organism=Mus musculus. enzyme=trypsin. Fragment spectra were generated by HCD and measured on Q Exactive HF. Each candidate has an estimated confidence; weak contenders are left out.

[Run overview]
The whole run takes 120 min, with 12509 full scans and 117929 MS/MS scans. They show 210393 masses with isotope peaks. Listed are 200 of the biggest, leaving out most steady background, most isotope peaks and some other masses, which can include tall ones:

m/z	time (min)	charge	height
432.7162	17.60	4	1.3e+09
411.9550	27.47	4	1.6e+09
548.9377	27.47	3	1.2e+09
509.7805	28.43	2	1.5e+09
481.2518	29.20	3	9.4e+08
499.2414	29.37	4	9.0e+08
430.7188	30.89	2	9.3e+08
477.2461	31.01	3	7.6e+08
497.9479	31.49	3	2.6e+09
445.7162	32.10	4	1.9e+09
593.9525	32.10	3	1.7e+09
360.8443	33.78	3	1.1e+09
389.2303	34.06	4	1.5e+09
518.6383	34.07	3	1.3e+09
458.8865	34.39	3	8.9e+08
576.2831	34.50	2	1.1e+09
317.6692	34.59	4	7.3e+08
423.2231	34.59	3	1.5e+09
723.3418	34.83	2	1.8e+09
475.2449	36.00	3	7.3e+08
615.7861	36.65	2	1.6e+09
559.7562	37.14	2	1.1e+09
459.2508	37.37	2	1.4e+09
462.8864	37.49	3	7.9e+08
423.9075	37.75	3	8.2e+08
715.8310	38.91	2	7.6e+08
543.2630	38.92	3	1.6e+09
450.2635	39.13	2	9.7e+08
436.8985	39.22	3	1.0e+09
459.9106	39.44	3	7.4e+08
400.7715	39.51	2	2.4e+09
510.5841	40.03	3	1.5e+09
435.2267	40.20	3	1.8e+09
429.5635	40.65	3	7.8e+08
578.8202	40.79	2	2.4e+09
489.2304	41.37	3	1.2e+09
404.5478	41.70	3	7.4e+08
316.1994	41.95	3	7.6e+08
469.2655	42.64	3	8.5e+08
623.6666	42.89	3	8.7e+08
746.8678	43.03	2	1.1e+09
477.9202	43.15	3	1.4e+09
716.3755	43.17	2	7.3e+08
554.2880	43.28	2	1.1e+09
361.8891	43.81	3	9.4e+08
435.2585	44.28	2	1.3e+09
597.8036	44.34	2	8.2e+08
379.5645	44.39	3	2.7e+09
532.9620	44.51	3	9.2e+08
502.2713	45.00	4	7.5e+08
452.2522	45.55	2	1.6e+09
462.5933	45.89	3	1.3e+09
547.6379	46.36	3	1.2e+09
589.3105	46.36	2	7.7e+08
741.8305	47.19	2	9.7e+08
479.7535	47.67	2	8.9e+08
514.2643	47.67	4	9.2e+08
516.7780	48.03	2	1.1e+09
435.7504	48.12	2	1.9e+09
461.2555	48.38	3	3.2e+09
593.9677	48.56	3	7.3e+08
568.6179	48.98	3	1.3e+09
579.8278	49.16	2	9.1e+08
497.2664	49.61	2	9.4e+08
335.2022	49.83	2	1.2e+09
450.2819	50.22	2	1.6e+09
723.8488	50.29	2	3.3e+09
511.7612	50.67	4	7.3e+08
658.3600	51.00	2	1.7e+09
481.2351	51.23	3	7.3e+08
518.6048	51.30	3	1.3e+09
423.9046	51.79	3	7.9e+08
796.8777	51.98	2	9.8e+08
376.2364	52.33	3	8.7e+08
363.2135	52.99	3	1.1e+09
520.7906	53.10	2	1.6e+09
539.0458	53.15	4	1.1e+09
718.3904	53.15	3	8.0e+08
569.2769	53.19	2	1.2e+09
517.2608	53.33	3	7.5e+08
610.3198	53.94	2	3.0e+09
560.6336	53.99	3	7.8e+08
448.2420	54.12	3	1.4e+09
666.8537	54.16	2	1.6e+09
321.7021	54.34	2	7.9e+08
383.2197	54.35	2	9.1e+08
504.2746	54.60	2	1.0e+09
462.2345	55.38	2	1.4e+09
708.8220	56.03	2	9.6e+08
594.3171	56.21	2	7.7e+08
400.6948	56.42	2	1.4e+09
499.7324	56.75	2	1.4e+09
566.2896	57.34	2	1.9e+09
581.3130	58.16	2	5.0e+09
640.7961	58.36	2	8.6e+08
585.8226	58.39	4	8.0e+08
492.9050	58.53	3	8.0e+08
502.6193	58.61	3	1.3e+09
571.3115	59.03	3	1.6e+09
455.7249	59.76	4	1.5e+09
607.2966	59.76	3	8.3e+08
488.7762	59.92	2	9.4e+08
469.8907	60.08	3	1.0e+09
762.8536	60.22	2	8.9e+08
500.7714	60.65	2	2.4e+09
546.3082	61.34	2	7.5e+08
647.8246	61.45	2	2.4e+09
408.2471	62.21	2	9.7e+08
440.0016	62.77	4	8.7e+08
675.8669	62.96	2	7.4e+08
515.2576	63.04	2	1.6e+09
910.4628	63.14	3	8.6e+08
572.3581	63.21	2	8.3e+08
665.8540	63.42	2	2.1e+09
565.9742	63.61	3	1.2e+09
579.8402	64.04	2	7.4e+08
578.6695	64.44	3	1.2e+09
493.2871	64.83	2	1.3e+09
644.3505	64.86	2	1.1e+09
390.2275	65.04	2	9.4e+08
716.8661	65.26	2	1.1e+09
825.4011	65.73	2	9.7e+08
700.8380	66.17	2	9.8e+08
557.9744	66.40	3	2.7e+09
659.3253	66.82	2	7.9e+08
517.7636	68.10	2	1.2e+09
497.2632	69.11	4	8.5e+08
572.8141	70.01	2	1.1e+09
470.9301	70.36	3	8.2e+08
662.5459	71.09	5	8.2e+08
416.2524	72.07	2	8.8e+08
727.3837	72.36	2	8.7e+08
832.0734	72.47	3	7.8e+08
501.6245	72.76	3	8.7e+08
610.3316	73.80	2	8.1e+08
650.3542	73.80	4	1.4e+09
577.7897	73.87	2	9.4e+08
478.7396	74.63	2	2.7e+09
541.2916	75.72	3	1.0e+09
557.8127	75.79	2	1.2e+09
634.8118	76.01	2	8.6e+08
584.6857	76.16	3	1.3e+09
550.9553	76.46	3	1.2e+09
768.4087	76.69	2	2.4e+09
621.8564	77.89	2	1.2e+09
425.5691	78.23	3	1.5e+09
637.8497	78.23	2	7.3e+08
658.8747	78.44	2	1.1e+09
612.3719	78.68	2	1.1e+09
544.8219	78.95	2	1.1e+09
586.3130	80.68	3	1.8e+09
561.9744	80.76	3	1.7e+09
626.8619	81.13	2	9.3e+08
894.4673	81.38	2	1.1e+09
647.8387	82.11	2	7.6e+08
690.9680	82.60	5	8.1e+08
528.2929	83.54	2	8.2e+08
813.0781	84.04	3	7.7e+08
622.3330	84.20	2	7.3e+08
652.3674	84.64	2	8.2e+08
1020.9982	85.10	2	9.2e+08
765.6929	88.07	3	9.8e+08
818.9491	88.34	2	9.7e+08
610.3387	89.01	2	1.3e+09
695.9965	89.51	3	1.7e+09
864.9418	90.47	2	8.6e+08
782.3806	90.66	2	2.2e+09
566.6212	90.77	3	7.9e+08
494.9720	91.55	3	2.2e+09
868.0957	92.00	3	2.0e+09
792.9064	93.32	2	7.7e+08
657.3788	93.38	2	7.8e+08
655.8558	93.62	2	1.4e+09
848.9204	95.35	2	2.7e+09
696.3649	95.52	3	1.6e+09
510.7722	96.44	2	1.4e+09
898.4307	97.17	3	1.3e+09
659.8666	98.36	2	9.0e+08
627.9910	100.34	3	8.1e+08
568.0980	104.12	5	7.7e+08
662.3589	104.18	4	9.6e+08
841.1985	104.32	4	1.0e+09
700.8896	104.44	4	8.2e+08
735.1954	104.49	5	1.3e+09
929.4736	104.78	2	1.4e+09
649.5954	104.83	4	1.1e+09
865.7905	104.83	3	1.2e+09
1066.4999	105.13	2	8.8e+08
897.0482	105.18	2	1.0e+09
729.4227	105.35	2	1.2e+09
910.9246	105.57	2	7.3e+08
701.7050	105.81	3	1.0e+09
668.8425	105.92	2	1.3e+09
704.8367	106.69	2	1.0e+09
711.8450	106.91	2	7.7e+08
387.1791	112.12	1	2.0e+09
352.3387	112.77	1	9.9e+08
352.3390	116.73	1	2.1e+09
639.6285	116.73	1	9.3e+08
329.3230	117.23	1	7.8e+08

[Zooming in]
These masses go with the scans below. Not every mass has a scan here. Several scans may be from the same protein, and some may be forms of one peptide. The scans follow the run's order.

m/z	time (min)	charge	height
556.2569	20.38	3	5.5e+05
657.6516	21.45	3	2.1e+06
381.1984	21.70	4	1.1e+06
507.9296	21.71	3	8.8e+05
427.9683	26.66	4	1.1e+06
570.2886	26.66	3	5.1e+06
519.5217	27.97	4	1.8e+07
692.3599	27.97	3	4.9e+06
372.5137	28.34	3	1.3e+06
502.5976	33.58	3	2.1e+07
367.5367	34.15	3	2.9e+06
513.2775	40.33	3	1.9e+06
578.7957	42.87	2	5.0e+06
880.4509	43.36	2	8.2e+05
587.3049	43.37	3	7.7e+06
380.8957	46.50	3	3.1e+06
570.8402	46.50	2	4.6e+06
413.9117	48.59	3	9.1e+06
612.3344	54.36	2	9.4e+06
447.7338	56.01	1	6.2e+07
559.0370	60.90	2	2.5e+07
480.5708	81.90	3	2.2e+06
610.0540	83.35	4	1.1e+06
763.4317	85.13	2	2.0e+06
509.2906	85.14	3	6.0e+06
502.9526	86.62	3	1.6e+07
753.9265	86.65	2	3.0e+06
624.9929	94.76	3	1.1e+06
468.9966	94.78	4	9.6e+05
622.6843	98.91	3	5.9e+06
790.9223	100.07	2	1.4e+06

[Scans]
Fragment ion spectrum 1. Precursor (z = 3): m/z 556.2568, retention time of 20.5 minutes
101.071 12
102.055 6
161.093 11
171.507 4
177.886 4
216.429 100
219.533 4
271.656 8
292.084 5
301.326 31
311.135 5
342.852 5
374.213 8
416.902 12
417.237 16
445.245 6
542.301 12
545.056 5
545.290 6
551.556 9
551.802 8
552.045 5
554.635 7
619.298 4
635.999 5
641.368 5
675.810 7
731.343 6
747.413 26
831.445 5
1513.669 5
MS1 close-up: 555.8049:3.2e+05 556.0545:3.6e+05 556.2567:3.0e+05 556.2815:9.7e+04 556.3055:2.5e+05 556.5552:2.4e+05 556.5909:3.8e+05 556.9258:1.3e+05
Candidate: TSQSEEEEPPRSYK
Reliability: uncertain
Lower-ranked matches: -
Protein: [F-actin]-monooxygenase MICAL3 (Mical3, Q8CJ19), if the peptide is right
Peaks accounted for: {"y(6)": 747.41, "y(6)^2+": 374.21, "y(11)^2+": 675.81, "a(2)": 161.09, "imm(Q)": 101.07, "imm(E)": 102.06}

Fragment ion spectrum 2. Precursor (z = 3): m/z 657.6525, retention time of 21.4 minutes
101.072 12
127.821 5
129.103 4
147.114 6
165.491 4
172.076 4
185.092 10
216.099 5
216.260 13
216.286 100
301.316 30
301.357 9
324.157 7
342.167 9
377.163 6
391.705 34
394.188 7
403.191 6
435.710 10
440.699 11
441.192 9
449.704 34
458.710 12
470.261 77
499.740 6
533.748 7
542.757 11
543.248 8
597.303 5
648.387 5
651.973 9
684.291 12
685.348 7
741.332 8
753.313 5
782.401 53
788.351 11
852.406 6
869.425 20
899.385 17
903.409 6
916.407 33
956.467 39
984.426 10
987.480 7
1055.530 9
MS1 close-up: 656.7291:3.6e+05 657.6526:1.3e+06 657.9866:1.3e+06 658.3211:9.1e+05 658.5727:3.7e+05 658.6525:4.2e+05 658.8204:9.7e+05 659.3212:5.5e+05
Candidate: QEERGTSQVSSPSQPPEK
Reliability: secure
Lower-ranked matches: -
Protein: [F-actin]-monooxygenase MICAL3 (Mical3, Q8CJ19)
Peaks accounted for: {"y(1)": 147.11, "y(4)": 470.26, "y(6)": 685.35, "y(7)": 782.40, "y(7)^2+": 391.71, "y(8)": 869.43, "y(9)": 956.47, "y(10)": 1055.53, "b(4)": 543.25, "b(7)": 788.35, "b(8)": 916.41, "b(8)^2+": 458.71, "y(1)-H2O": 129.10, "y(8)-NH3": 852.41, "b(6)-NH3": 684.29, "b(8)-NH3": 899.39, "b(8)-H2O^2+": 449.70, "b(10)-H2O^2+": 542.76, "a(1)": 101.07, "precursor-NH3^3+": 651.97, "internal-SP": 185.09, "internal-SQ": 216.10}

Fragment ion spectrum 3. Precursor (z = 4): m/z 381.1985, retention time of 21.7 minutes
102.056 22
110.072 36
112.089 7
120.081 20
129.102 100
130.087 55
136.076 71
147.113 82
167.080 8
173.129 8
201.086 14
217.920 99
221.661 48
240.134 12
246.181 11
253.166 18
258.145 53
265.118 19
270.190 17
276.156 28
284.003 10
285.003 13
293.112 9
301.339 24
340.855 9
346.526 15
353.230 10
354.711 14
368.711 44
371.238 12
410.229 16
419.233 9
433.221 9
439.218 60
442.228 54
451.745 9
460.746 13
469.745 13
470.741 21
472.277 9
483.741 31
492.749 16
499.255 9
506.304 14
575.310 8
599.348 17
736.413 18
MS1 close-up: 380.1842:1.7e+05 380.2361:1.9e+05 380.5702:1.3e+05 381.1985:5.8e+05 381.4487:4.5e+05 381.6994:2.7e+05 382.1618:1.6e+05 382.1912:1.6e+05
Candidate: LRTVEHM(ox)TVYEK
Reliability: secure
Lower-ranked matches: -
Protein: Glycerophosphocholine cholinephosphodiesterase ENPP6 (Enpp6, Q8BGN3)
Peaks accounted for: {"y(1)": 147.11, "y(2)": 276.16, "y(3)": 439.22, "b(2)": 270.19, "b(3)": 371.24, "b(5)": 599.35, "b(6)": 736.41, "b(6)^2+": 368.71, "b(7)^2+": 442.23, "b(8)^2+": 492.75, "y(1)-H2O": 129.10, "y(1)-NH3": 130.09, "y(2)-H2O": 258.15, "b(2)-NH3": 253.17, "b(3)-H2O": 353.23, "b(7)-H2O^2+": 433.22, "b(8)-H2O^2+": 483.74, "internal-YE-CO": 265.12, "internal-YE": 293.11, "imm(E)": 102.06, "imm(H)": 110.07, "imm(Y)": 136.08}

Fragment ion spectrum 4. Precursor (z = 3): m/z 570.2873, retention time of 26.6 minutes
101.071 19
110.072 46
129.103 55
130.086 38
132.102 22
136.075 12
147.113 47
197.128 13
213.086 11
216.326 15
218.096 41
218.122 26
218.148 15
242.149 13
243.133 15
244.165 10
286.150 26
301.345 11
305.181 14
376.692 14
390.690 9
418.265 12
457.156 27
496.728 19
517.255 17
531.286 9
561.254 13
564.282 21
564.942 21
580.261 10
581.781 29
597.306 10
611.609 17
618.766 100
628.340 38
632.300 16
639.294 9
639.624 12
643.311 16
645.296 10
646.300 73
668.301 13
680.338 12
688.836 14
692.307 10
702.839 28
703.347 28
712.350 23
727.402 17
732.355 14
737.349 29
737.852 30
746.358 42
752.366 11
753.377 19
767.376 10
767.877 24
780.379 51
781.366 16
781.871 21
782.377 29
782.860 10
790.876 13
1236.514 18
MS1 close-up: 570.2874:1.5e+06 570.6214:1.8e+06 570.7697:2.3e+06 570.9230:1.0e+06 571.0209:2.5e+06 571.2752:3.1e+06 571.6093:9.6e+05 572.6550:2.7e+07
Candidate: REPRTYTEEELSAK
Reliability: secure
Lower-ranked matches: -
Protein: [F-actin]-monooxygenase MICAL3 (Mical3, Q8CJ19)
Peaks accounted for: {"y(1)": 147.11, "y(2)": 218.15, "y(3)": 305.18, "y(4)": 418.27, "y(12)^2+": 712.35, "b(2)": 286.15, "b(8)^2+": 517.26, "b(9)^2+": 581.78, "b(10)^2+": 646.30, "b(11)^2+": 702.84, "b(12)^2+": 746.36, "b(13)^2+": 781.87, "y(1)-H2O": 129.10, "y(1)-NH3": 130.09, "y(12)-H2O^2+": 703.35, "y(13)-H2O^2+": 767.88, "b(12)-H2O^2+": 737.35, "b(12)-NH3^2+": 737.85, "precursor-H2O^3+": 564.28, "imm(Y)": 136.08, "b(13)^2+ M+1": 782.38}

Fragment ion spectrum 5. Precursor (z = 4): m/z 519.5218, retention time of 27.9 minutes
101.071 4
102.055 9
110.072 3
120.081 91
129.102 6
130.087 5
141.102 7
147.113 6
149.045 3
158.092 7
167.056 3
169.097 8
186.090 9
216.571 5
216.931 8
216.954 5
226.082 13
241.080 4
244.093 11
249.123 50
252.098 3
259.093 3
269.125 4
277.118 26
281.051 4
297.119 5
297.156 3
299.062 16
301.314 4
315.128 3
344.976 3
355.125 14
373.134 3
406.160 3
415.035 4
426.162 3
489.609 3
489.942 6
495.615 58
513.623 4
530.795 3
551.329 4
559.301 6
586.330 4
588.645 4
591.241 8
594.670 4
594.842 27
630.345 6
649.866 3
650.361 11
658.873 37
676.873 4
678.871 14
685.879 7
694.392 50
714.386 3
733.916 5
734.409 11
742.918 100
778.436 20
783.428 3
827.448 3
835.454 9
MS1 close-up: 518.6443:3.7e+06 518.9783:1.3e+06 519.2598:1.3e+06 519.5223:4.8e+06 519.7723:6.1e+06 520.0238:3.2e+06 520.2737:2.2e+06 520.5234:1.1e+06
Candidate: FEENAPAQSTGVRRQGSIK
Reliability: secure
Lower-ranked matches: -
Protein: [F-actin]-monooxygenase MICAL3 (Mical3, Q8CJ19)
Peaks accounted for: {"y(1)": 147.11, "y(10)^2+": 551.33, "y(11)^2+": 594.84, "y(12)^2+": 658.87, "y(13)^2+": 694.39, "y(14)^2+": 742.92, "y(14)^3+": 495.62, "y(15)^2+": 778.44, "y(16)^2+": 835.45, "b(2)": 277.12, "b(3)": 406.16, "b(5)": 591.24, "y(1)-H2O": 129.10, "y(1)-NH3": 130.09, "y(11)-NH3^2+": 586.33, "y(12)-H2O^2+": 649.87, "y(12)-NH3^2+": 650.36, "y(13)-NH3^2+": 685.88, "y(14)-H2O^2+": 733.92, "y(14)-NH3^2+": 734.41, "a(2)": 249.12, "internal-AP-CO": 141.10, "internal-AP": 169.10, "internal-EN-H2O": 226.08, "internal-EE-H2O": 241.08, "internal-EN": 244.09, "internal-EE": 259.09, "internal-ENA-H2O": 297.12, "internal-PAQ": 297.16, "internal-ENA": 315.13, "internal-EEN-H2O": 355.13, "internal-EEN": 373.13, "imm(Q)": 101.07, "imm(E)": 102.06, "imm(F)": 120.08}

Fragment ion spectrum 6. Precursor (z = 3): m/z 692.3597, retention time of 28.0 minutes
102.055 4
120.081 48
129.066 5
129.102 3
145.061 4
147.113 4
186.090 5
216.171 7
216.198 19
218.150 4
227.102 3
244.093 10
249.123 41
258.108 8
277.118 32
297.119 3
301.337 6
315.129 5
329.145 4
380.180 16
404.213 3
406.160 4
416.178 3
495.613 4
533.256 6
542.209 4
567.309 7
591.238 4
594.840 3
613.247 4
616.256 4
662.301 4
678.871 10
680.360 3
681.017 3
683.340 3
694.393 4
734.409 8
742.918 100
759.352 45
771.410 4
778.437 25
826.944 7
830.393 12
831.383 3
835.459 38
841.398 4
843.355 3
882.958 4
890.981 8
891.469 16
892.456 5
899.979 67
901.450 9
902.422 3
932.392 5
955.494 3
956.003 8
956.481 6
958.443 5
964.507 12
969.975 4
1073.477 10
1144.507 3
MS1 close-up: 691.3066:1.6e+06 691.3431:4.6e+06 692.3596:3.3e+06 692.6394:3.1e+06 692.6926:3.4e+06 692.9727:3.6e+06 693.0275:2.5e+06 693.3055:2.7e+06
Same neutral mass as scan 5, at another charge and at about the same time. Shared peaks include scan 5's b(3), b(5), y(1), y(11)^2+, y(13)^2+, y(14)^2+, y(15)^2+ and y(16)^2+.
Candidate: FEENAPAQSTGVRRQGSIK
Reliability: probable
Lower-ranked matches: -
Protein: [F-actin]-monooxygenase MICAL3 (Mical3, Q8CJ19)
Peaks accounted for: {"y(1)": 147.11, "y(11)^2+": 594.84, "y(13)^2+": 694.39, "y(14)^2+": 742.92, "y(15)^2+": 778.44, "y(16)^2+": 835.46, "y(17)^2+": 899.98, "y(18)^2+": 964.51, "b(2)": 277.12, "b(3)": 406.16, "b(5)": 591.24, "y(1)-H2O": 129.10, "y(14)-NH3^2+": 734.41, "y(16)-NH3^2+": 826.94, "y(17)-H2O^2+": 890.98, "y(17)-NH3^2+": 891.47, "y(18)-H2O^2+": 955.49, "a(2)": 249.12, "internal-GS": 145.06, "internal-EN": 244.09, "internal-ENA-H2O": 297.12, "internal-ENA": 315.13, "imm(E)": 102.06, "imm(F)": 120.08}
Probably co-isolated: AGEASAESTGAADGAAPEEGEAK (3+, m/z 692.64): b(2) 129.07, y(2) 218.15, b(3) 258.11, b(4) 329.15, y(4) 404.21, b(5) 416.18, y(5) 533.26, b(7) 616.26, y(6) 662.30, y(7) 759.35, y(8) 830.39, b(11) 932.39, y(10) 958.44, y(11) 1073.48, y(12) 1144.51

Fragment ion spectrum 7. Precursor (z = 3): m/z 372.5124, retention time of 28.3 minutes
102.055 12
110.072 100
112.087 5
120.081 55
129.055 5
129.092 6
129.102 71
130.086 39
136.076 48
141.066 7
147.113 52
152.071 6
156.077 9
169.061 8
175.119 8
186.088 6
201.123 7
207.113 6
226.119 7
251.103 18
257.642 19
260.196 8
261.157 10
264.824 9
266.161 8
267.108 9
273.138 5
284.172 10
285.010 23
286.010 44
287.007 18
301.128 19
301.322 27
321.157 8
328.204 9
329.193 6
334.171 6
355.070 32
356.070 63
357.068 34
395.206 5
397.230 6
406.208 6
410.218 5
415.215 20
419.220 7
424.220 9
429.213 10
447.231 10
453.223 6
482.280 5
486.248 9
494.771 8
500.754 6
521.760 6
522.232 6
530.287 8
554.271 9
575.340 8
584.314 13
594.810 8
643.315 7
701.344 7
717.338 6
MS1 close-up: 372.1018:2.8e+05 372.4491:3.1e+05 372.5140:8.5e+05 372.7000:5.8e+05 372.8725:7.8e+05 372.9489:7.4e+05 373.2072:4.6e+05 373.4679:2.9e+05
Candidate: DYRSFYHK
Reliability: secure
Lower-ranked matches: -
Protein: [F-actin]-monooxygenase MICAL3 (Mical3, Q8CJ19)
Peaks accounted for: {"y(1)": 147.11, "y(2)": 284.17, "y(3)": 447.23, "y(6)^2+": 419.22, "y(7)^2+": 500.75, "y(7)^3+": 334.17, "b(4)": 522.23, "y(1)-H2O": 129.10, "y(1)-NH3": 130.09, "y(2)-H2O": 266.16, "y(6)-H2O^2+": 410.22, "a(2)": 251.10, "internal-YRSF": 554.27, "imm(H)": 110.07, "imm(R-NH3)": 112.09, "imm(F)": 120.08, "imm(Y)": 136.08}

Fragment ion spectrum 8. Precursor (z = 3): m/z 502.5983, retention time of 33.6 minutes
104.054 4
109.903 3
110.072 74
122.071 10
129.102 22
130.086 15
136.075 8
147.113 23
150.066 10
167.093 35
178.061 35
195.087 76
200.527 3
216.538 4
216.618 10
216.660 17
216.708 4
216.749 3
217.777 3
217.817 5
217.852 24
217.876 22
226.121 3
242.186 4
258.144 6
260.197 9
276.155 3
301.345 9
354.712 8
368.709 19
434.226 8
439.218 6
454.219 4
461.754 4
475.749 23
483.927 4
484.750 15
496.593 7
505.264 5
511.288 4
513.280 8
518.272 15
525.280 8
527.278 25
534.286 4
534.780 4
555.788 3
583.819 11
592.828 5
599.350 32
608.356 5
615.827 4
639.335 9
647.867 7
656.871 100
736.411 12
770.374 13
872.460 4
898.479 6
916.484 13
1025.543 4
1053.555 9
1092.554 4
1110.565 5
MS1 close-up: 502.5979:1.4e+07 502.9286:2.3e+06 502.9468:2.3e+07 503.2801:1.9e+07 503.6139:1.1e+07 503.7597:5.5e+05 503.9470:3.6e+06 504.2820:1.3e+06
Against scan 3, this peptide measures about 15.99 Da lighter. Shared peaks include that scan's b(5), b(6), b(6)^2+, y(1), y(2) and y(3). Shifted by that mass, divided by the ion's charge: that scan's b(7)^2+ to 434.23, b(8)^2+ to 484.75.
Candidate: LRTVEHMTVYEK
Reliability: secure
Lower-ranked matches: -
Protein: Glycerophosphocholine cholinephosphodiesterase ENPP6 (Enpp6, Q8BGN3)
Peaks accounted for: {"y(1)": 147.11, "y(2)": 276.16, "y(3)": 439.22, "y(5)": 639.34, "y(6)": 770.37, "y(7)^2+": 454.22, "b(5)": 599.35, "b(6)": 736.41, "b(6)^2+": 368.71, "b(7)^2+": 434.23, "b(8)^2+": 484.75, "b(9)^2+": 534.29, "y(1)-H2O": 129.10, "y(1)-NH3": 130.09, "y(2)-H2O": 258.14, "b(8)-H2O^2+": 475.75, "b(9)-H2O^2+": 525.28, "precursor-H2O^3+": 496.59, "imm(M)": 104.05, "imm(H)": 110.07, "imm(Y)": 136.08}

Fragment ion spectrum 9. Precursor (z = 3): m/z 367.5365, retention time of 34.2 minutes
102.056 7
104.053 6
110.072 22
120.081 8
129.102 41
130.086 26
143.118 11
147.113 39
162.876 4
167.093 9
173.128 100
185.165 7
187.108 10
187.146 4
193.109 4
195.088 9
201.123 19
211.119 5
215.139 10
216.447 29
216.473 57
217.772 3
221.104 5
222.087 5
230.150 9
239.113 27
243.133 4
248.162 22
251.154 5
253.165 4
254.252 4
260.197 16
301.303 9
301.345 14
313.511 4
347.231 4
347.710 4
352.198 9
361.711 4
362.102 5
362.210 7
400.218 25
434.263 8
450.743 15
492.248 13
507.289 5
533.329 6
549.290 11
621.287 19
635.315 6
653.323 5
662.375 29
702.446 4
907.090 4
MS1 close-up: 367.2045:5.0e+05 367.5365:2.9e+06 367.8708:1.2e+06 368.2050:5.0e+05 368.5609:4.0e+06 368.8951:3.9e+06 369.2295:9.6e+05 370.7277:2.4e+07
Candidate: SLTHLDSVTK
Reliability: secure
Lower-ranked matches: -
Protein: Lys-63-specific deubiquitinase BRCC36 (Brcc3, P46737)
Peaks accounted for: {"y(1)": 147.11, "y(2)": 248.16, "y(3)": 347.23, "y(4)": 434.26, "y(5)": 549.29, "y(6)": 662.38, "y(7)^2+": 400.22, "y(8)^2+": 450.74, "y(9)^2+": 507.29, "b(2)": 201.12, "y(1)-H2O": 129.10, "y(1)-NH3": 130.09, "y(2)-H2O": 230.15, "a(2)": 173.13, "internal-SV": 187.11, "internal-LT-CO": 187.15, "internal-TH-CO": 211.12, "internal-LT": 215.14, "internal-TH-H2O": 221.10, "internal-TH": 239.11, "internal-LTH": 352.20, "imm(H)": 110.07}

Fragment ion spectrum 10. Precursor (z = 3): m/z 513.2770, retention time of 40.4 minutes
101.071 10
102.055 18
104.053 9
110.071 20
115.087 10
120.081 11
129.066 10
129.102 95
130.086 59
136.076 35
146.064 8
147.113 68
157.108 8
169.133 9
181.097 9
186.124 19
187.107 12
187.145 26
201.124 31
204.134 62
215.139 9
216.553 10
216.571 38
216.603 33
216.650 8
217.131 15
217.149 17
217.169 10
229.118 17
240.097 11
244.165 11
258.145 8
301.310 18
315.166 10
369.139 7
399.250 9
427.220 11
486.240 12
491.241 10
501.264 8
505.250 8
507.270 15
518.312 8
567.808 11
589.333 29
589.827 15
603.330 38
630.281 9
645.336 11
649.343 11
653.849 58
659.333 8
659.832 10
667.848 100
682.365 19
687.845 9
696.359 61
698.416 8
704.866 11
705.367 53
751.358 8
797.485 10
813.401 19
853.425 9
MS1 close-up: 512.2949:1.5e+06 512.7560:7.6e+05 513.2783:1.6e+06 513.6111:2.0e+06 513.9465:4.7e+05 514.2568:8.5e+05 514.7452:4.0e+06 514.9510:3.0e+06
Candidate: RVYVMERLSAEGK
Reliability: secure
Lower-ranked matches: -
Protein: [F-actin]-monooxygenase MICAL3 (Mical3, Q8CJ19)
Peaks accounted for: {"y(1)": 147.11, "y(2)": 204.13, "y(5)": 491.24, "b(4)": 518.31, "b(5)": 649.34, "b(9)^2+": 567.81, "b(10)^2+": 603.33, "b(11)^2+": 667.85, "b(12)^2+": 696.36, "y(1)-H2O": 129.10, "y(1)-NH3": 130.09, "y(2)-H2O": 186.12, "y(2)-NH3": 187.11, "y(3)-H2O": 315.17, "b(2)-NH3^2+": 120.08, "b(11)-NH3^2+": 659.33, "b(12)-NH3^2+": 687.85, "precursor-H2O^3+": 507.27, "internal-LS": 201.12, "imm(E)": 102.06, "imm(M)": 104.05, "imm(Y)": 136.08, "b(11)-NH3^2+ M+1": 659.83}

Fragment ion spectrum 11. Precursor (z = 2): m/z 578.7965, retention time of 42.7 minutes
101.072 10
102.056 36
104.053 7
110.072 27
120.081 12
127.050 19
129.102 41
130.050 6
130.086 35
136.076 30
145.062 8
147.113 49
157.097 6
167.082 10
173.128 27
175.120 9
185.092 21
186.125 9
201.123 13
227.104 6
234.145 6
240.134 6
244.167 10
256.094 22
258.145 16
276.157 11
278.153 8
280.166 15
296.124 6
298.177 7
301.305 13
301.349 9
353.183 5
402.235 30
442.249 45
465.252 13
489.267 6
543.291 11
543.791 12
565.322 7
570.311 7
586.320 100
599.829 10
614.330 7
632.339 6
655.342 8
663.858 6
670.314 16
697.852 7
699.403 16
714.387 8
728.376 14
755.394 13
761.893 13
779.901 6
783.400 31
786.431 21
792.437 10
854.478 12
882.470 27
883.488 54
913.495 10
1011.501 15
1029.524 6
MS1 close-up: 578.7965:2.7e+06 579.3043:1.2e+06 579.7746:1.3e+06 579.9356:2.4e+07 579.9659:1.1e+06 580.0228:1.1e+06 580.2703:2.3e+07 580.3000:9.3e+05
Candidate: GSEPSLPSPASK
Reliability: secure
Lower-ranked matches: -
Protein: [F-actin]-monooxygenase MICAL3 (Mical3, Q8CJ19)
Peaks accounted for: {"y(1)": 147.11, "y(2)": 234.15, "y(4)": 402.24, "y(5)": 489.27, "y(6)": 586.32, "y(7)": 699.40, "y(8)": 786.43, "y(9)": 883.49, "y(9)^2+": 442.25, "b(2)": 145.06, "y(1)-H2O": 129.10, "y(1)-NH3": 130.09, "b(2)-H2O": 127.05, "b(3)-H2O": 256.09, "internal-PSL-H2O": 280.17, "internal-PSL": 298.18, "internal-PSPA": 353.18, "imm(E)": 102.06}

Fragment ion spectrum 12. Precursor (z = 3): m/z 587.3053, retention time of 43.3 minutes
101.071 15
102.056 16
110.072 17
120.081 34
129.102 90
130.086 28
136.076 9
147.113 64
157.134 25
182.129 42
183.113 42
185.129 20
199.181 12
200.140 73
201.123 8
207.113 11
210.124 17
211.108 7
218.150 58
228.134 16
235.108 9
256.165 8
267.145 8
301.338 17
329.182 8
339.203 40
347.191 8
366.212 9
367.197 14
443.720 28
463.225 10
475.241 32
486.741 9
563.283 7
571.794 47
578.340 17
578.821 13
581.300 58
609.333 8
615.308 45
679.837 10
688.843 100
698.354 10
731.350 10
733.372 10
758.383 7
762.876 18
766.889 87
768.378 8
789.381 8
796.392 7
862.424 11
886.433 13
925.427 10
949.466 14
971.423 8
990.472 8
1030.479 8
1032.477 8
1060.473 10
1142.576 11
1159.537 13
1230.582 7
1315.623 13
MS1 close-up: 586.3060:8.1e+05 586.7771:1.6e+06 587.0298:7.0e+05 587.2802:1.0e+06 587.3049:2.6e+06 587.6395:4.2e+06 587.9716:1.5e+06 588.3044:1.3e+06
Candidate: QVGVFSPARSPGTEEAK
Reliability: secure
Lower-ranked matches: -
Protein: [F-actin]-monooxygenase MICAL3 (Mical3, Q8CJ19)
Peaks accounted for: {"y(1)": 147.11, "y(2)": 218.15, "y(3)": 347.19, "y(7)": 731.35, "y(11)": 1142.58, "y(11)^2+": 571.79, "y(12)^2+": 615.31, "y(13)^2+": 688.84, "y(15)^2+": 766.89, "b(2)": 228.13, "y(1)-H2O": 129.10, "y(1)-NH3": 130.09, "y(2)-NH3": 201.12, "y(3)-H2O": 329.18, "y(11)-NH3^2+": 563.28, "y(13)-H2O^2+": 679.84, "b(2)-H2O": 210.12, "b(2)-NH3": 211.11, "b(3)-H2O": 267.15, "b(4)-H2O": 366.21, "b(4)-NH3": 367.20, "b(7)-NH3": 698.35, "b(15)-H2O^2+": 762.88, "a(1)": 101.07, "a(2)": 200.14, "precursor-H2O^3+": 581.30, "internal-FS-CO": 207.11, "internal-FS": 235.11, "internal-VGV": 256.17, "imm(E)": 102.06, "imm(F)": 120.08}

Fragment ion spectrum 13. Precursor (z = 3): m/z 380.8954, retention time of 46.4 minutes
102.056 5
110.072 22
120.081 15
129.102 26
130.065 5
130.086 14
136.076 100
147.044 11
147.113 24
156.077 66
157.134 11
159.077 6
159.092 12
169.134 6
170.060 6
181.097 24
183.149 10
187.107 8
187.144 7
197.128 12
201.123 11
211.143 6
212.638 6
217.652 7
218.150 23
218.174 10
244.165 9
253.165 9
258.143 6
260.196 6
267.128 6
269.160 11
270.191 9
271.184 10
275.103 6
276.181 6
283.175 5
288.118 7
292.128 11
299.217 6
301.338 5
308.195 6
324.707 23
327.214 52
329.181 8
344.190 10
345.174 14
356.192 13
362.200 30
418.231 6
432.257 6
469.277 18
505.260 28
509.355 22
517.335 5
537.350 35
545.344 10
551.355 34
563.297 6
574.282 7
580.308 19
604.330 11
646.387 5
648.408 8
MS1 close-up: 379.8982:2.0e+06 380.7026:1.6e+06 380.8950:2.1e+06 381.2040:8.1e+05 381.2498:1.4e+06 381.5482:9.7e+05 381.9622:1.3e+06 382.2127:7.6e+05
Candidate: RGLPLVSAEAK
Reliability: secure
Lower-ranked matches: -
Protein: [F-actin]-monooxygenase MICAL3 (Mical3, Q8CJ19)
Peaks accounted for: {"y(1)": 147.11, "y(2)": 218.15, "y(4)": 418.23, "y(5)": 505.26, "y(6)": 604.33, "b(3)": 327.21, "b(4)^2+": 212.64, "b(5)": 537.35, "y(1)-H2O": 129.10, "y(1)-NH3": 130.09, "y(2)-NH3": 201.12, "y(3)-H2O": 329.18, "a(3)": 299.22, "a(5)": 509.36, "internal-VSA": 258.14, "internal-SAE": 288.12, "imm(E)": 102.06}

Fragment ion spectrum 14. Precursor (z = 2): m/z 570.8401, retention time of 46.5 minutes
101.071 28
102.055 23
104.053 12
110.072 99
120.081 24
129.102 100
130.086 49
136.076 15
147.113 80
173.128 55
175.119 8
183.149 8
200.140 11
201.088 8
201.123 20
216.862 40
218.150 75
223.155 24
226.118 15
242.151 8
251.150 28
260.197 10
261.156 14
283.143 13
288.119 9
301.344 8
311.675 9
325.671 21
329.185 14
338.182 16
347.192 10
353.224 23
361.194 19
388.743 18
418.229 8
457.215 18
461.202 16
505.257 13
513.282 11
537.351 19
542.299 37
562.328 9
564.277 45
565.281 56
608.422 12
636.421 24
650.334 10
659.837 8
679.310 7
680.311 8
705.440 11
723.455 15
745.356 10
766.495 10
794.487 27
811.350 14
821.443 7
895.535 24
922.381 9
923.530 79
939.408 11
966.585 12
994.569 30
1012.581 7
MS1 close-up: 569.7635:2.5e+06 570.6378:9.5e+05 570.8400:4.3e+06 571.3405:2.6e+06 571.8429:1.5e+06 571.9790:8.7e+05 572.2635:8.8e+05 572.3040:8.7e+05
Same neutral mass as scan 13, at another charge and at about the same time. Shared peaks include that scan's b(5), y(1), y(2), y(4) and y(5).
Candidate: RGLPLVSAEAK
Reliability: secure
Lower-ranked matches: -
Protein: [F-actin]-monooxygenase MICAL3 (Mical3, Q8CJ19)
Peaks accounted for: {"y(1)": 147.11, "y(2)": 218.15, "y(3)": 347.19, "y(4)": 418.23, "y(5)": 505.26, "b(5)": 537.35, "b(6)": 636.42, "b(7)": 723.46, "b(8)": 794.49, "b(9)": 923.53, "b(10)": 994.57, "y(1)-H2O": 129.10, "y(1)-NH3": 130.09, "y(2)-H2O": 200.14, "y(2)-NH3": 201.12, "y(3)-H2O": 329.19, "b(7)-H2O": 705.44, "b(7)-H2O^2+": 353.22, "b(8)-H2O^2+": 388.74, "a(6)": 608.42, "a(8)": 766.50, "a(9)": 895.54, "precursor-NH3^2+": 562.33, "internal-SAE": 288.12, "imm(E)": 102.06}

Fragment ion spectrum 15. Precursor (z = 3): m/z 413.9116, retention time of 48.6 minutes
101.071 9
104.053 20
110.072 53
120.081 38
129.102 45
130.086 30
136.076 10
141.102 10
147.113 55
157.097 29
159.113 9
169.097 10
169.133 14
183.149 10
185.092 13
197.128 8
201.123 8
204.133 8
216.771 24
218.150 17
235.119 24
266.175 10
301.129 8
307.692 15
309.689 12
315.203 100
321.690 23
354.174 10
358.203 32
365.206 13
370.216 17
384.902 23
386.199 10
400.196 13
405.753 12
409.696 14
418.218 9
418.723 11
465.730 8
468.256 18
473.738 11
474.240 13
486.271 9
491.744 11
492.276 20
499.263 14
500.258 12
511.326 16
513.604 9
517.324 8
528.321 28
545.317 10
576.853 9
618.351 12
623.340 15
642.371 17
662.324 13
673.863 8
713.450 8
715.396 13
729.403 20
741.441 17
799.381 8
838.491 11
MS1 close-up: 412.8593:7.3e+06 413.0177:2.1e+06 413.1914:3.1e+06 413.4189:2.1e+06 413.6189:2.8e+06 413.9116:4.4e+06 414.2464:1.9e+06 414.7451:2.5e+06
Candidate: SPIRFQPVPAK
Reliability: secure
Lower-ranked matches: -
Protein: [F-actin]-monooxygenase MICAL3 (Mical3, Q8CJ19)
Peaks accounted for: {"y(1)": 147.11, "y(2)": 218.15, "y(3)": 315.20, "y(5)": 511.33, "y(9)^2+": 528.32, "y(10)^2+": 576.85, "y(10)^3+": 384.90, "b(2)": 185.09, "b(6)": 729.40, "b(6)^2+": 365.21, "y(1)-H2O": 129.10, "y(1)-NH3": 130.09, "y(2)-NH3": 201.12, "a(2)": 157.10, "internal-IRFQ": 545.32, "internal-PIRFQ": 642.37, "imm(Q)": 101.07, "imm(F)": 120.08}

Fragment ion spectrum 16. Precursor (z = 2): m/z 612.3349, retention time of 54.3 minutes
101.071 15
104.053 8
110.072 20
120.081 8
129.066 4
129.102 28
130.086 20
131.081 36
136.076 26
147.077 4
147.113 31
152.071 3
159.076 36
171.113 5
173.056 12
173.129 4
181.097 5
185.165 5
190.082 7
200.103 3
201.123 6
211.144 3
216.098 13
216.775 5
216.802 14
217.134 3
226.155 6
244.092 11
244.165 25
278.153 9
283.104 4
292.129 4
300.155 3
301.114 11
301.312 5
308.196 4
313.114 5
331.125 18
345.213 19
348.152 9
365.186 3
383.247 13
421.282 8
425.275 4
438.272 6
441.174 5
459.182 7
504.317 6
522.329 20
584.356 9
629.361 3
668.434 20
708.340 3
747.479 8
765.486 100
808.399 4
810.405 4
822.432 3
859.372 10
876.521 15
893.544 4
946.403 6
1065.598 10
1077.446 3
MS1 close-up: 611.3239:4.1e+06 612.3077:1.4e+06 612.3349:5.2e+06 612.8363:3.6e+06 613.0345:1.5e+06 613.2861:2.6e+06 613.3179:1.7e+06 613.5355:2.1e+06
Candidate: SAGDQPPLLTPK
Reliability: secure
Lower-ranked matches: -
Protein: [F-actin]-monooxygenase MICAL3 (Mical3, Q8CJ19)
Peaks accounted for: {"y(1)": 147.11, "y(2)": 244.17, "y(3)": 345.21, "y(6)": 668.43, "y(7)": 765.49, "y(7)^2+": 383.25, "y(8)": 893.54, "y(10)": 1065.60, "b(2)": 159.08, "b(3)": 216.10, "b(4)": 331.13, "b(5)": 459.18, "y(1)-H2O": 129.10, "y(1)-NH3": 130.09, "y(2)-H2O": 226.16, "y(7)-H2O": 747.48, "y(8)-NH3": 876.52, "y(8)-H2O^2+": 438.27, "b(4)-H2O": 313.11, "b(5)-H2O": 441.17, "a(2)": 131.08, "internal-AG": 129.07, "internal-GD": 173.06, "internal-PL": 211.14, "internal-DQ": 244.09, "internal-GDQ": 301.11, "internal-PPL": 308.20, "internal-PPLL": 421.28, "internal-PLLT": 425.28, "internal-PPLLT": 522.33, "imm(Q)": 101.07}

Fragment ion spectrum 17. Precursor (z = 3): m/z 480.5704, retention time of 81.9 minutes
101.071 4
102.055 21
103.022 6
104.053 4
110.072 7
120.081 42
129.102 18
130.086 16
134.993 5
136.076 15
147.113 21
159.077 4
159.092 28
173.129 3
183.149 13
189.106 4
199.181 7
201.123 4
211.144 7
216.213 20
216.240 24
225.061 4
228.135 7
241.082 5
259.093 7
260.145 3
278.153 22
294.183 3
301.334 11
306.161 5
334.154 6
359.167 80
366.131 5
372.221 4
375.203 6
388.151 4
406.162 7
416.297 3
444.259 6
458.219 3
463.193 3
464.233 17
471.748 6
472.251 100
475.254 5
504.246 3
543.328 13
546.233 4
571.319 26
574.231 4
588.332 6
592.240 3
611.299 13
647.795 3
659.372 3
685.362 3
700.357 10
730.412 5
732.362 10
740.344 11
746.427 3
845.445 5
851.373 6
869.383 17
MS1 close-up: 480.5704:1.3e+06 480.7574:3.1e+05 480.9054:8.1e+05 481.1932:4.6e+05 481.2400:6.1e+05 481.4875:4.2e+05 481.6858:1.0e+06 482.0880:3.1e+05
Candidate: RSDLVEEFWMK
Reliability: secure
Lower-ranked matches: -
Protein: [F-actin]-monooxygenase MICAL3 (Mical3, Q8CJ19)
Peaks accounted for: {"y(1)": 147.11, "y(2)": 278.15, "y(3)": 464.23, "y(4)": 611.30, "y(5)": 740.34, "y(6)": 869.38, "b(3)": 359.17, "b(4)": 472.25, "b(5)": 571.32, "b(6)": 700.36, "y(1)-H2O": 129.10, "y(1)-NH3": 130.09, "y(2)-H2O": 260.15, "y(6)-H2O": 851.37, "a(4)": 444.26, "a(5)": 543.33, "internal-EE-H2O": 241.08, "internal-EE": 259.09, "internal-FW-CO": 306.16, "internal-FW": 334.15, "internal-EEF-H2O": 388.15, "internal-EEF": 406.16, "internal-EEFW": 592.24, "imm(E)": 102.06, "imm(M)": 104.05, "imm(F)": 120.08, "imm(W)": 159.09}
Probably co-isolated: YSDMIVAAIQAEK (3+, m/z 480.25): b(3) 366.13, y(4) 475.25, y(5) 588.33, y(6) 659.37, y(7) 730.41

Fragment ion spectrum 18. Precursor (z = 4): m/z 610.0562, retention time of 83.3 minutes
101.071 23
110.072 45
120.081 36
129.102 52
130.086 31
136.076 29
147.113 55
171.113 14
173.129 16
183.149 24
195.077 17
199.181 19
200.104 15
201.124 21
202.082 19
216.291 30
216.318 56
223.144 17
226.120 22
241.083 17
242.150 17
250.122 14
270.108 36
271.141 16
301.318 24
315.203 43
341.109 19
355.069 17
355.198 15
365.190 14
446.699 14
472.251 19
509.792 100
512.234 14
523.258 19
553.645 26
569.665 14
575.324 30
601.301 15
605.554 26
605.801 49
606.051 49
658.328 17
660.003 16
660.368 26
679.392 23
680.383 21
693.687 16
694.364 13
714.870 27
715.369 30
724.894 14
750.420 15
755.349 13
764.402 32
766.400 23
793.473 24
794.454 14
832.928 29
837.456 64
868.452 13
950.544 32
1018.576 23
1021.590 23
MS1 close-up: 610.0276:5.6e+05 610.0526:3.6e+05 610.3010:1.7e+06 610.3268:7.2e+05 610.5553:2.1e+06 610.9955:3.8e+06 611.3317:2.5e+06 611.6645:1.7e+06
Candidate: QETTNQAHVLFDRFVQATTCK
Reliability: secure
Lower-ranked matches: -
Protein: [F-actin]-monooxygenase MICAL3 (Mical3, Q8CJ19)
Peaks accounted for: {"y(1)": 147.11, "y(2)": 250.12, "y(5)": 523.26, "y(11)^2+": 658.33, "y(12)^2+": 714.87, "y(13)^2+": 764.40, "y(14)^2+": 832.93, "y(15)^2+": 868.45, "y(17)^3+": 660.00, "y(18)^3+": 693.69, "y(1)-H2O": 129.10, "y(1)-NH3": 130.09, "b(2)-NH3": 241.08, "b(8)-H2O^2+": 446.70, "a(1)": 101.07, "precursor-H2O^4+": 605.55, "precursor-NH3^4+": 605.80, "imm(H)": 110.07, "imm(F)": 120.08, "precursor-NH3^4+ M+1": 606.05, "y(12)^2+ M+1": 715.37}

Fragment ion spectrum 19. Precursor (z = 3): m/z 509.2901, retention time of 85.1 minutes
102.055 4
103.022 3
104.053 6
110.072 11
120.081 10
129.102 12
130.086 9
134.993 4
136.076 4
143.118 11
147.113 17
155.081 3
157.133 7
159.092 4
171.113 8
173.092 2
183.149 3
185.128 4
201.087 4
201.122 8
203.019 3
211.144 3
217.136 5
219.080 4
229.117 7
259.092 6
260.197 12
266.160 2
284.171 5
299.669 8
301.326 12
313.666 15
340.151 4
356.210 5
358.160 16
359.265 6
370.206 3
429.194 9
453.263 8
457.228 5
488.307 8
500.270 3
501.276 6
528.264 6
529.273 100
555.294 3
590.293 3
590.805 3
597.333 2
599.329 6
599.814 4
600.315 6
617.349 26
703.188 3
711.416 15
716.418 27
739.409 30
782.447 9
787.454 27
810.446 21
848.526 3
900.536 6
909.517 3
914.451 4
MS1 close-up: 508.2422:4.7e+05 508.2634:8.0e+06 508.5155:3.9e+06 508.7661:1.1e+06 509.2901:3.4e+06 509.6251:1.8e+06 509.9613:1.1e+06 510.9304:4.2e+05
Candidate: DRLSGPLAVEEVLK
Reliability: secure
Lower-ranked matches: -
Protein: [F-actin]-monooxygenase MICAL3 (Mical3, Q8CJ19)
Peaks accounted for: {"y(1)": 147.11, "y(2)": 260.20, "y(3)": 359.27, "y(4)": 488.31, "y(5)": 617.35, "y(6)": 716.42, "y(7)": 787.45, "y(8)": 900.54, "b(5)": 529.27, "b(6)^2+": 313.67, "b(7)": 739.41, "b(7)^2+": 370.21, "b(8)": 810.45, "b(9)": 909.52, "y(1)-H2O": 129.10, "y(1)-NH3": 130.09, "a(5)": 501.28, "a(7)": 711.42, "a(8)": 782.45, "internal-AV-CO": 143.12, "internal-GP": 155.08, "internal-LA-CO": 157.13, "internal-AV": 171.11, "internal-PL-CO": 183.15, "internal-LA": 185.13, "internal-LS": 201.12, "internal-PL": 211.14, "internal-VE": 229.12, "internal-EE": 259.09, "internal-VEE-H2O": 340.15, "internal-VEE": 358.16, "internal-AVEE": 429.19, "internal-VEEV": 457.23, "imm(E)": 102.06}

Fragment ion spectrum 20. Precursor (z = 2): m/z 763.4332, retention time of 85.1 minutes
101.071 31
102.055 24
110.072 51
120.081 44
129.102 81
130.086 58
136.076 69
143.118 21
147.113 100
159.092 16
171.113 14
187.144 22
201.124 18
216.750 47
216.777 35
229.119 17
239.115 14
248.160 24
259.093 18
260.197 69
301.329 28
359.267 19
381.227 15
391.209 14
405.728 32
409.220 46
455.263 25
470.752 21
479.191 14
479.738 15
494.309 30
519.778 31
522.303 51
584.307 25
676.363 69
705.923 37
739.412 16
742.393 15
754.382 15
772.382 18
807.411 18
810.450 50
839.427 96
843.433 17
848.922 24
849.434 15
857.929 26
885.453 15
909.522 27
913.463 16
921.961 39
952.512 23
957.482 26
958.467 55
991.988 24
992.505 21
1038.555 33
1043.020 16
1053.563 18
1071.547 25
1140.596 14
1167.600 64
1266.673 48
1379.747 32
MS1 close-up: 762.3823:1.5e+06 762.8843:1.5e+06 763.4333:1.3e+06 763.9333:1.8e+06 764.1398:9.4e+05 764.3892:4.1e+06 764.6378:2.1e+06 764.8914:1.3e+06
Same neutral mass as scan 19, at another charge and at about the same time. The peaks in common include scan 19's b(7), b(8), b(9), y(1), y(2) and y(3).
Candidate: DRLSGPLAVEEVLK
Reliability: probable
Lower-ranked matches: DLRSGPLAVEEVLK (outside chance)
Protein: [F-actin]-monooxygenase MICAL3 (Mical3, Q8CJ19)
Peaks accounted for (first sequence): {"y(1)": 147.11, "y(2)": 260.20, "y(3)": 359.27, "y(13)^2+": 705.92, "b(7)": 739.41, "b(8)": 810.45, "b(8)^2+": 405.73, "b(9)": 909.52, "b(9)^2+": 455.26, "b(10)": 1038.56, "b(10)^2+": 519.78, "b(11)": 1167.60, "b(11)^2+": 584.31, "b(12)": 1266.67, "b(13)": 1379.75, "y(1)-H2O": 129.10, "y(1)-NH3": 130.09, "imm(E)": 102.06}
Probably co-isolated: GITHIGYTDLPSRMATQASTLYSNNITK (4+, m/z 764.14): b(2) 171.11, y(2) 248.16, b(4) 409.22, b(5) 522.30, y(6) 676.36, b(7) 742.39, y(7) 839.43, b(8) 843.43, y(8) 952.51, b(9) 958.47, y(9) 1053.56, b(10) 1071.55, y(10) 1140.60

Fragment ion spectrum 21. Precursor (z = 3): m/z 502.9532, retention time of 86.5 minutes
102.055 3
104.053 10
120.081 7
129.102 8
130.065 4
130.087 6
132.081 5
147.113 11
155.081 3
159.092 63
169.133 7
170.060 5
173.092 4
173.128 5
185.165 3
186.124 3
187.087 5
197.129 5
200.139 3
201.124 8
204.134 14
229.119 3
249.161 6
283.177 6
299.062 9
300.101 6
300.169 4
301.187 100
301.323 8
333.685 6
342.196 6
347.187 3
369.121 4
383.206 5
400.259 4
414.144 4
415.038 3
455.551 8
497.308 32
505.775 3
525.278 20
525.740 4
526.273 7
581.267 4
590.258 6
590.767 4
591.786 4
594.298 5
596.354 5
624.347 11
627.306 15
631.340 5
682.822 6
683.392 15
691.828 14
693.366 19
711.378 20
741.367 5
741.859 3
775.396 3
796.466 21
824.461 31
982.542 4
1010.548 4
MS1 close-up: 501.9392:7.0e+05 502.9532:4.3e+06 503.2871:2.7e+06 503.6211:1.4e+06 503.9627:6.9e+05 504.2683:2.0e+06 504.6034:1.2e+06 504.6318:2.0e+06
Candidate: DRGPVVSLWPVPGK
Reliability: secure
Lower-ranked matches: -
Protein: Glycerophosphocholine cholinephosphodiesterase ENPP6 (Enpp6, Q8BGN3)
Peaks accounted for: {"y(1)": 147.11, "y(2)": 204.13, "y(3)": 301.19, "y(4)": 400.26, "y(5)": 497.31, "y(5)^2+": 249.16, "y(6)": 683.39, "y(6)^2+": 342.20, "y(7)": 796.47, "b(5)": 525.28, "b(6)": 624.35, "b(7)": 711.38, "b(8)": 824.46, "b(9)": 1010.55, "b(9)^2+": 505.78, "y(1)-H2O": 129.10, "y(1)-NH3": 130.09, "y(2)-H2O": 186.12, "y(3)-H2O": 283.18, "y(6)-NH3^2+": 333.69, "b(7)-H2O": 693.37, "b(7)-H2O^2+": 347.19, "a(6)": 596.35, "a(9)": 982.54, "internal-GP": 155.08, "internal-PV-CO": 169.13, "internal-SL-CO": 173.13, "internal-PV": 197.13, "internal-SL": 201.12, "internal-LW": 300.17, "internal-WPV": 383.21, "imm(W)": 159.09}

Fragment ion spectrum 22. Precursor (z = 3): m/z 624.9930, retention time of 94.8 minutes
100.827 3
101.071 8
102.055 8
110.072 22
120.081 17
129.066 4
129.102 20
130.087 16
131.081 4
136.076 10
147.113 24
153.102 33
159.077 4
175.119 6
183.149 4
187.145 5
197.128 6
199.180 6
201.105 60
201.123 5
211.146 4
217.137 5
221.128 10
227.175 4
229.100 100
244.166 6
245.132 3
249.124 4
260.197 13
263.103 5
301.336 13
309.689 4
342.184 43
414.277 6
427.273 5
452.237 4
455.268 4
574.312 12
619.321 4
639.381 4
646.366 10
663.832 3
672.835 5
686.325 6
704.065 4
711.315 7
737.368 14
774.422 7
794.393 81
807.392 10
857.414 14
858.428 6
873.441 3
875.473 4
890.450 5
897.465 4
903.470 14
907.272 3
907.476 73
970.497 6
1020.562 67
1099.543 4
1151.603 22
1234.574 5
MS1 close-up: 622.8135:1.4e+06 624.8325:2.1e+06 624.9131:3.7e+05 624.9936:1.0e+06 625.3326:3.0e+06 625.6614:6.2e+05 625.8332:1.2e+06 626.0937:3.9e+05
Candidate: GTLRAFQELCDHLELK
Reliability: secure
Lower-ranked matches: -
Protein: [F-actin]-monooxygenase MICAL3 (Mical3, Q8CJ19)
Peaks accounted for: {"y(1)": 147.11, "y(2)": 260.20, "y(5)": 639.38, "y(7)": 857.41, "y(8)": 970.50, "y(9)": 1099.54, "b(2)": 159.08, "b(6)": 646.37, "b(7)": 774.42, "b(8)": 903.47, "b(8)^2+": 452.24, "b(11)": 1234.57, "b(12)^2+": 686.33, "b(14)^2+": 807.39, "y(1)-H2O": 129.10, "y(1)-NH3": 130.09, "a(2)": 131.08, "a(3)": 244.17, "a(8)": 875.47, "precursor-NH3^3+": 619.32, "imm(Q)": 101.07, "imm(E)": 102.06, "imm(H)": 110.07, "imm(F)": 120.08}

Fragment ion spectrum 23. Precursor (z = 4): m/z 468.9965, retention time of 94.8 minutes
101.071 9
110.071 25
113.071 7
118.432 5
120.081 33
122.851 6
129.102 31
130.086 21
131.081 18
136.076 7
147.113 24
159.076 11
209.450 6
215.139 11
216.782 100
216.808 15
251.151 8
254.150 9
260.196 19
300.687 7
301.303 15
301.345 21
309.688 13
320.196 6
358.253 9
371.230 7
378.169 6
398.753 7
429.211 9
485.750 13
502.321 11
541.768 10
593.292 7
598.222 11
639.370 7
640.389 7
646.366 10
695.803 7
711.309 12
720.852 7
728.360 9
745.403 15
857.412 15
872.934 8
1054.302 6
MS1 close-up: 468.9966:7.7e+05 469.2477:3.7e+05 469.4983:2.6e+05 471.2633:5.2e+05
The same neutral mass as scan 22, in a different charge state and at about the same time. Shared peaks include scan 22's b(2), b(6), y(1), y(2) and y(7).
Candidate: GTLRAFQELCDHLELK
Reliability: secure
Lower-ranked matches: -
Protein: [F-actin]-monooxygenase MICAL3 (Mical3, Q8CJ19)
Peaks accounted for: {"y(1)": 147.11, "y(2)": 260.20, "y(4)": 502.32, "y(5)^2+": 320.20, "y(7)": 857.41, "y(7)^2+": 429.21, "y(8)^2+": 485.75, "b(2)": 159.08, "b(6)": 646.37, "y(1)-H2O": 129.10, "y(1)-NH3": 130.09, "y(3)-H2O": 371.23, "y(9)-NH3^2+": 541.77, "b(3)-H2O": 254.15, "a(2)": 131.08, "imm(Q)": 101.07, "imm(H)": 110.07, "imm(F)": 120.08}

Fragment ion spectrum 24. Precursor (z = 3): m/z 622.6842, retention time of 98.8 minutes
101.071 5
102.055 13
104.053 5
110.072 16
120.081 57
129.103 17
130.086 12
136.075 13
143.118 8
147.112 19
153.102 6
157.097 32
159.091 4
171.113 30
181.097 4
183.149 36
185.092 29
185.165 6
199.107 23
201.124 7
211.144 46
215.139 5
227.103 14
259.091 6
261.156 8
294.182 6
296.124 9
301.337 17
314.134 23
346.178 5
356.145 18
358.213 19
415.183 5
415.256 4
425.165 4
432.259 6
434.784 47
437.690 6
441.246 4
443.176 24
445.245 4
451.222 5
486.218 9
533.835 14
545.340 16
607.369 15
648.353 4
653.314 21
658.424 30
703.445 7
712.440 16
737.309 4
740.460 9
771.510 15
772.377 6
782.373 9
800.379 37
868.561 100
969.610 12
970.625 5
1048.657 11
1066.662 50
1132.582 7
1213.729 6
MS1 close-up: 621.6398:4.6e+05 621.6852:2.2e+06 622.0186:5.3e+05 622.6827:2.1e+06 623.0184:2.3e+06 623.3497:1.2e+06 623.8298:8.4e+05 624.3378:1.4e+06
Candidate: SPEEPLFPTPLLLREK
Reliability: secure
Lower-ranked matches: -
Protein: [F-actin]-monooxygenase MICAL3 (Mical3, Q8CJ19)
Peaks accounted for: {"y(1)": 147.11, "y(3)": 432.26, "y(4)": 545.34, "y(5)": 658.42, "y(6)": 771.51, "y(7)": 868.56, "y(7)^2+": 434.78, "y(8)": 969.61, "y(9)": 1066.66, "y(9)^2+": 533.84, "y(10)": 1213.73, "y(10)^2+": 607.37, "y(12)^2+": 712.44, "b(2)": 185.09, "b(3)": 314.13, "b(4)": 443.18, "b(6)": 653.31, "b(7)": 800.38, "y(1)-H2O": 129.10, "y(1)-NH3": 130.09, "y(9)-H2O": 1048.66, "b(3)-H2O": 296.12, "b(4)-H2O": 425.17, "b(7)-H2O": 782.37, "a(2)": 157.10, "a(4)": 415.18, "internal-PT-CO": 171.11, "internal-PT-H2O": 181.10, "internal-PL-CO": 183.15, "internal-PT": 199.11, "internal-PL": 211.14, "internal-PE": 227.10, "internal-EE": 259.09, "internal-FPT": 346.18, "internal-PEE": 356.15, "internal-PLF": 358.21, "imm(E)": 102.06, "imm(F)": 120.08}

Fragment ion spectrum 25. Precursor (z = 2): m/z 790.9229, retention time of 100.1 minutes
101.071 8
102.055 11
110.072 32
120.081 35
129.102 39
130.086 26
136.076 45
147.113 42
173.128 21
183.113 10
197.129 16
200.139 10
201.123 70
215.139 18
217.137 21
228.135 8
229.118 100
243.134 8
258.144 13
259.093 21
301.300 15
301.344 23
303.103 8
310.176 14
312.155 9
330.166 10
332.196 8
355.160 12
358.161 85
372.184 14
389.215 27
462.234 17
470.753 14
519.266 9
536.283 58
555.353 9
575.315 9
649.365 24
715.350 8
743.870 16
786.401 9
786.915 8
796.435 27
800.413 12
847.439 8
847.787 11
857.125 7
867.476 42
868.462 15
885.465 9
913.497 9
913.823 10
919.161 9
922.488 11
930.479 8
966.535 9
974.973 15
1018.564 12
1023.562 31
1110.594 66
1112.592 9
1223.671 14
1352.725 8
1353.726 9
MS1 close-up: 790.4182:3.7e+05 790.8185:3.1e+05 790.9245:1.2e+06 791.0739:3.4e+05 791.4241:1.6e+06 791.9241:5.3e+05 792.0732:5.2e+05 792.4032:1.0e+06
Candidate: VEEISGVAFIFNQK
Reliability: secure
Lower-ranked matches: -
Protein: [F-actin]-monooxygenase MICAL3 (Mical3, Q8CJ19) (or a close relative)
Peaks accounted for: {"y(1)": 147.11, "y(3)": 389.22, "y(4)": 536.28, "y(5)": 649.37, "y(6)": 796.44, "y(7)": 867.48, "y(8)": 966.54, "y(9)": 1023.56, "y(10)": 1110.59, "y(11)": 1223.67, "y(12)": 1352.73, "b(2)": 229.12, "b(3)": 358.16, "y(1)-H2O": 129.10, "y(1)-NH3": 130.09, "y(2)-NH3": 258.14, "y(3)-NH3": 372.18, "a(2)": 201.12, "a(3)": 330.17, "internal-EI-CO": 215.14, "internal-GVA": 228.14, "internal-EI": 243.13, "internal-EE": 259.09, "internal-AFI": 332.20, "imm(Q)": 101.07, "imm(E)": 102.06, "imm(F)": 120.08, "y(12) M+1": 1353.73}

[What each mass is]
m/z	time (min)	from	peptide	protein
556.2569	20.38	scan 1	TSQSEEEEPPRSYK (uncertain)	Mical3, if the peptide is right
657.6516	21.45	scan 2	QEERGTSQVSSPSQPPEK	Mical3
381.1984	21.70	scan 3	LRTVEHM(ox)TVYEK	Enpp6
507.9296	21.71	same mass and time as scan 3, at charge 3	LRTVEHM(ox)TVYEK	Enpp6
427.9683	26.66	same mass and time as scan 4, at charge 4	REPRTYTEEELSAK	Mical3
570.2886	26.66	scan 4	REPRTYTEEELSAK	Mical3
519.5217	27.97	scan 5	FEENAPAQSTGVRRQGSIK	Mical3
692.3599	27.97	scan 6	FEENAPAQSTGVRRQGSIK	Mical3
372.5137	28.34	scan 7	DYRSFYHK	Mical3
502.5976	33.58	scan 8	LRTVEHMTVYEK	Enpp6
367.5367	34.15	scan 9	SLTHLDSVTK	Brcc3
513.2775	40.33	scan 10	RVYVMERLSAEGK	Mical3
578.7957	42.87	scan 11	GSEPSLPSPASK	Mical3
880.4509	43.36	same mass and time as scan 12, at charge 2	QVGVFSPARSPGTEEAK	Mical3
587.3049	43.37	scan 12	QVGVFSPARSPGTEEAK	Mical3
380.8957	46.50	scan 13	RGLPLVSAEAK	Mical3
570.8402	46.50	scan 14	RGLPLVSAEAK	Mical3
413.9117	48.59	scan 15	SPIRFQPVPAK	Mical3
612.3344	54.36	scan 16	SAGDQPPLLTPK	Mical3
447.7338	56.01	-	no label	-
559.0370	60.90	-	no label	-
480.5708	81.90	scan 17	RSDLVEEFWMK	Mical3
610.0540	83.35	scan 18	QETTNQAHVLFDRFVQATTCK	Mical3
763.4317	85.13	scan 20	DRLSGPLAVEEVLK	Mical3
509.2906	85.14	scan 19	DRLSGPLAVEEVLK	Mical3
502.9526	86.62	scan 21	DRGPVVSLWPVPGK	Enpp6
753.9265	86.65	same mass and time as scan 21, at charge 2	DRGPVVSLWPVPGK	Enpp6
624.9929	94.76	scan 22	GTLRAFQELCDHLELK	Mical3
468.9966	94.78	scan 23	GTLRAFQELCDHLELK	Mical3
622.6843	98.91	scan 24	SPEEPLFPTPLLLREK	Mical3
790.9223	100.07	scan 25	VEEISGVAFIFNQK	Mical3 (or a close relative)

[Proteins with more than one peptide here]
- Scans 2, 4, 5, 6, 7, 10, 11, 12, 13, 14, 15, 16, 17, 18, 19, 20, 22, 23, 24 and 25: 16 peptides of [F-actin]-monooxygenase MICAL3 (Mical3, Q8CJ19). These scans cover residues 6-42, 45-52, 260-273, 733-751, 770-782, 1144-1178, 1187-1202, 1276-1286, 1304-1328, 1346-1357, 1392-1403, 1576-1586 and 1805-1818 of its 1993 residues. 1 of the peptides could also come from a close relative. Scan 1 may belong here too.
- Scans 3, 8 and 21: 2 peptides of Glycerophosphocholine cholinephosphodiesterase ENPP6 (Enpp6, Q8BGN3). These scans cover residues 269-282 and 290-301 of its 440 residues.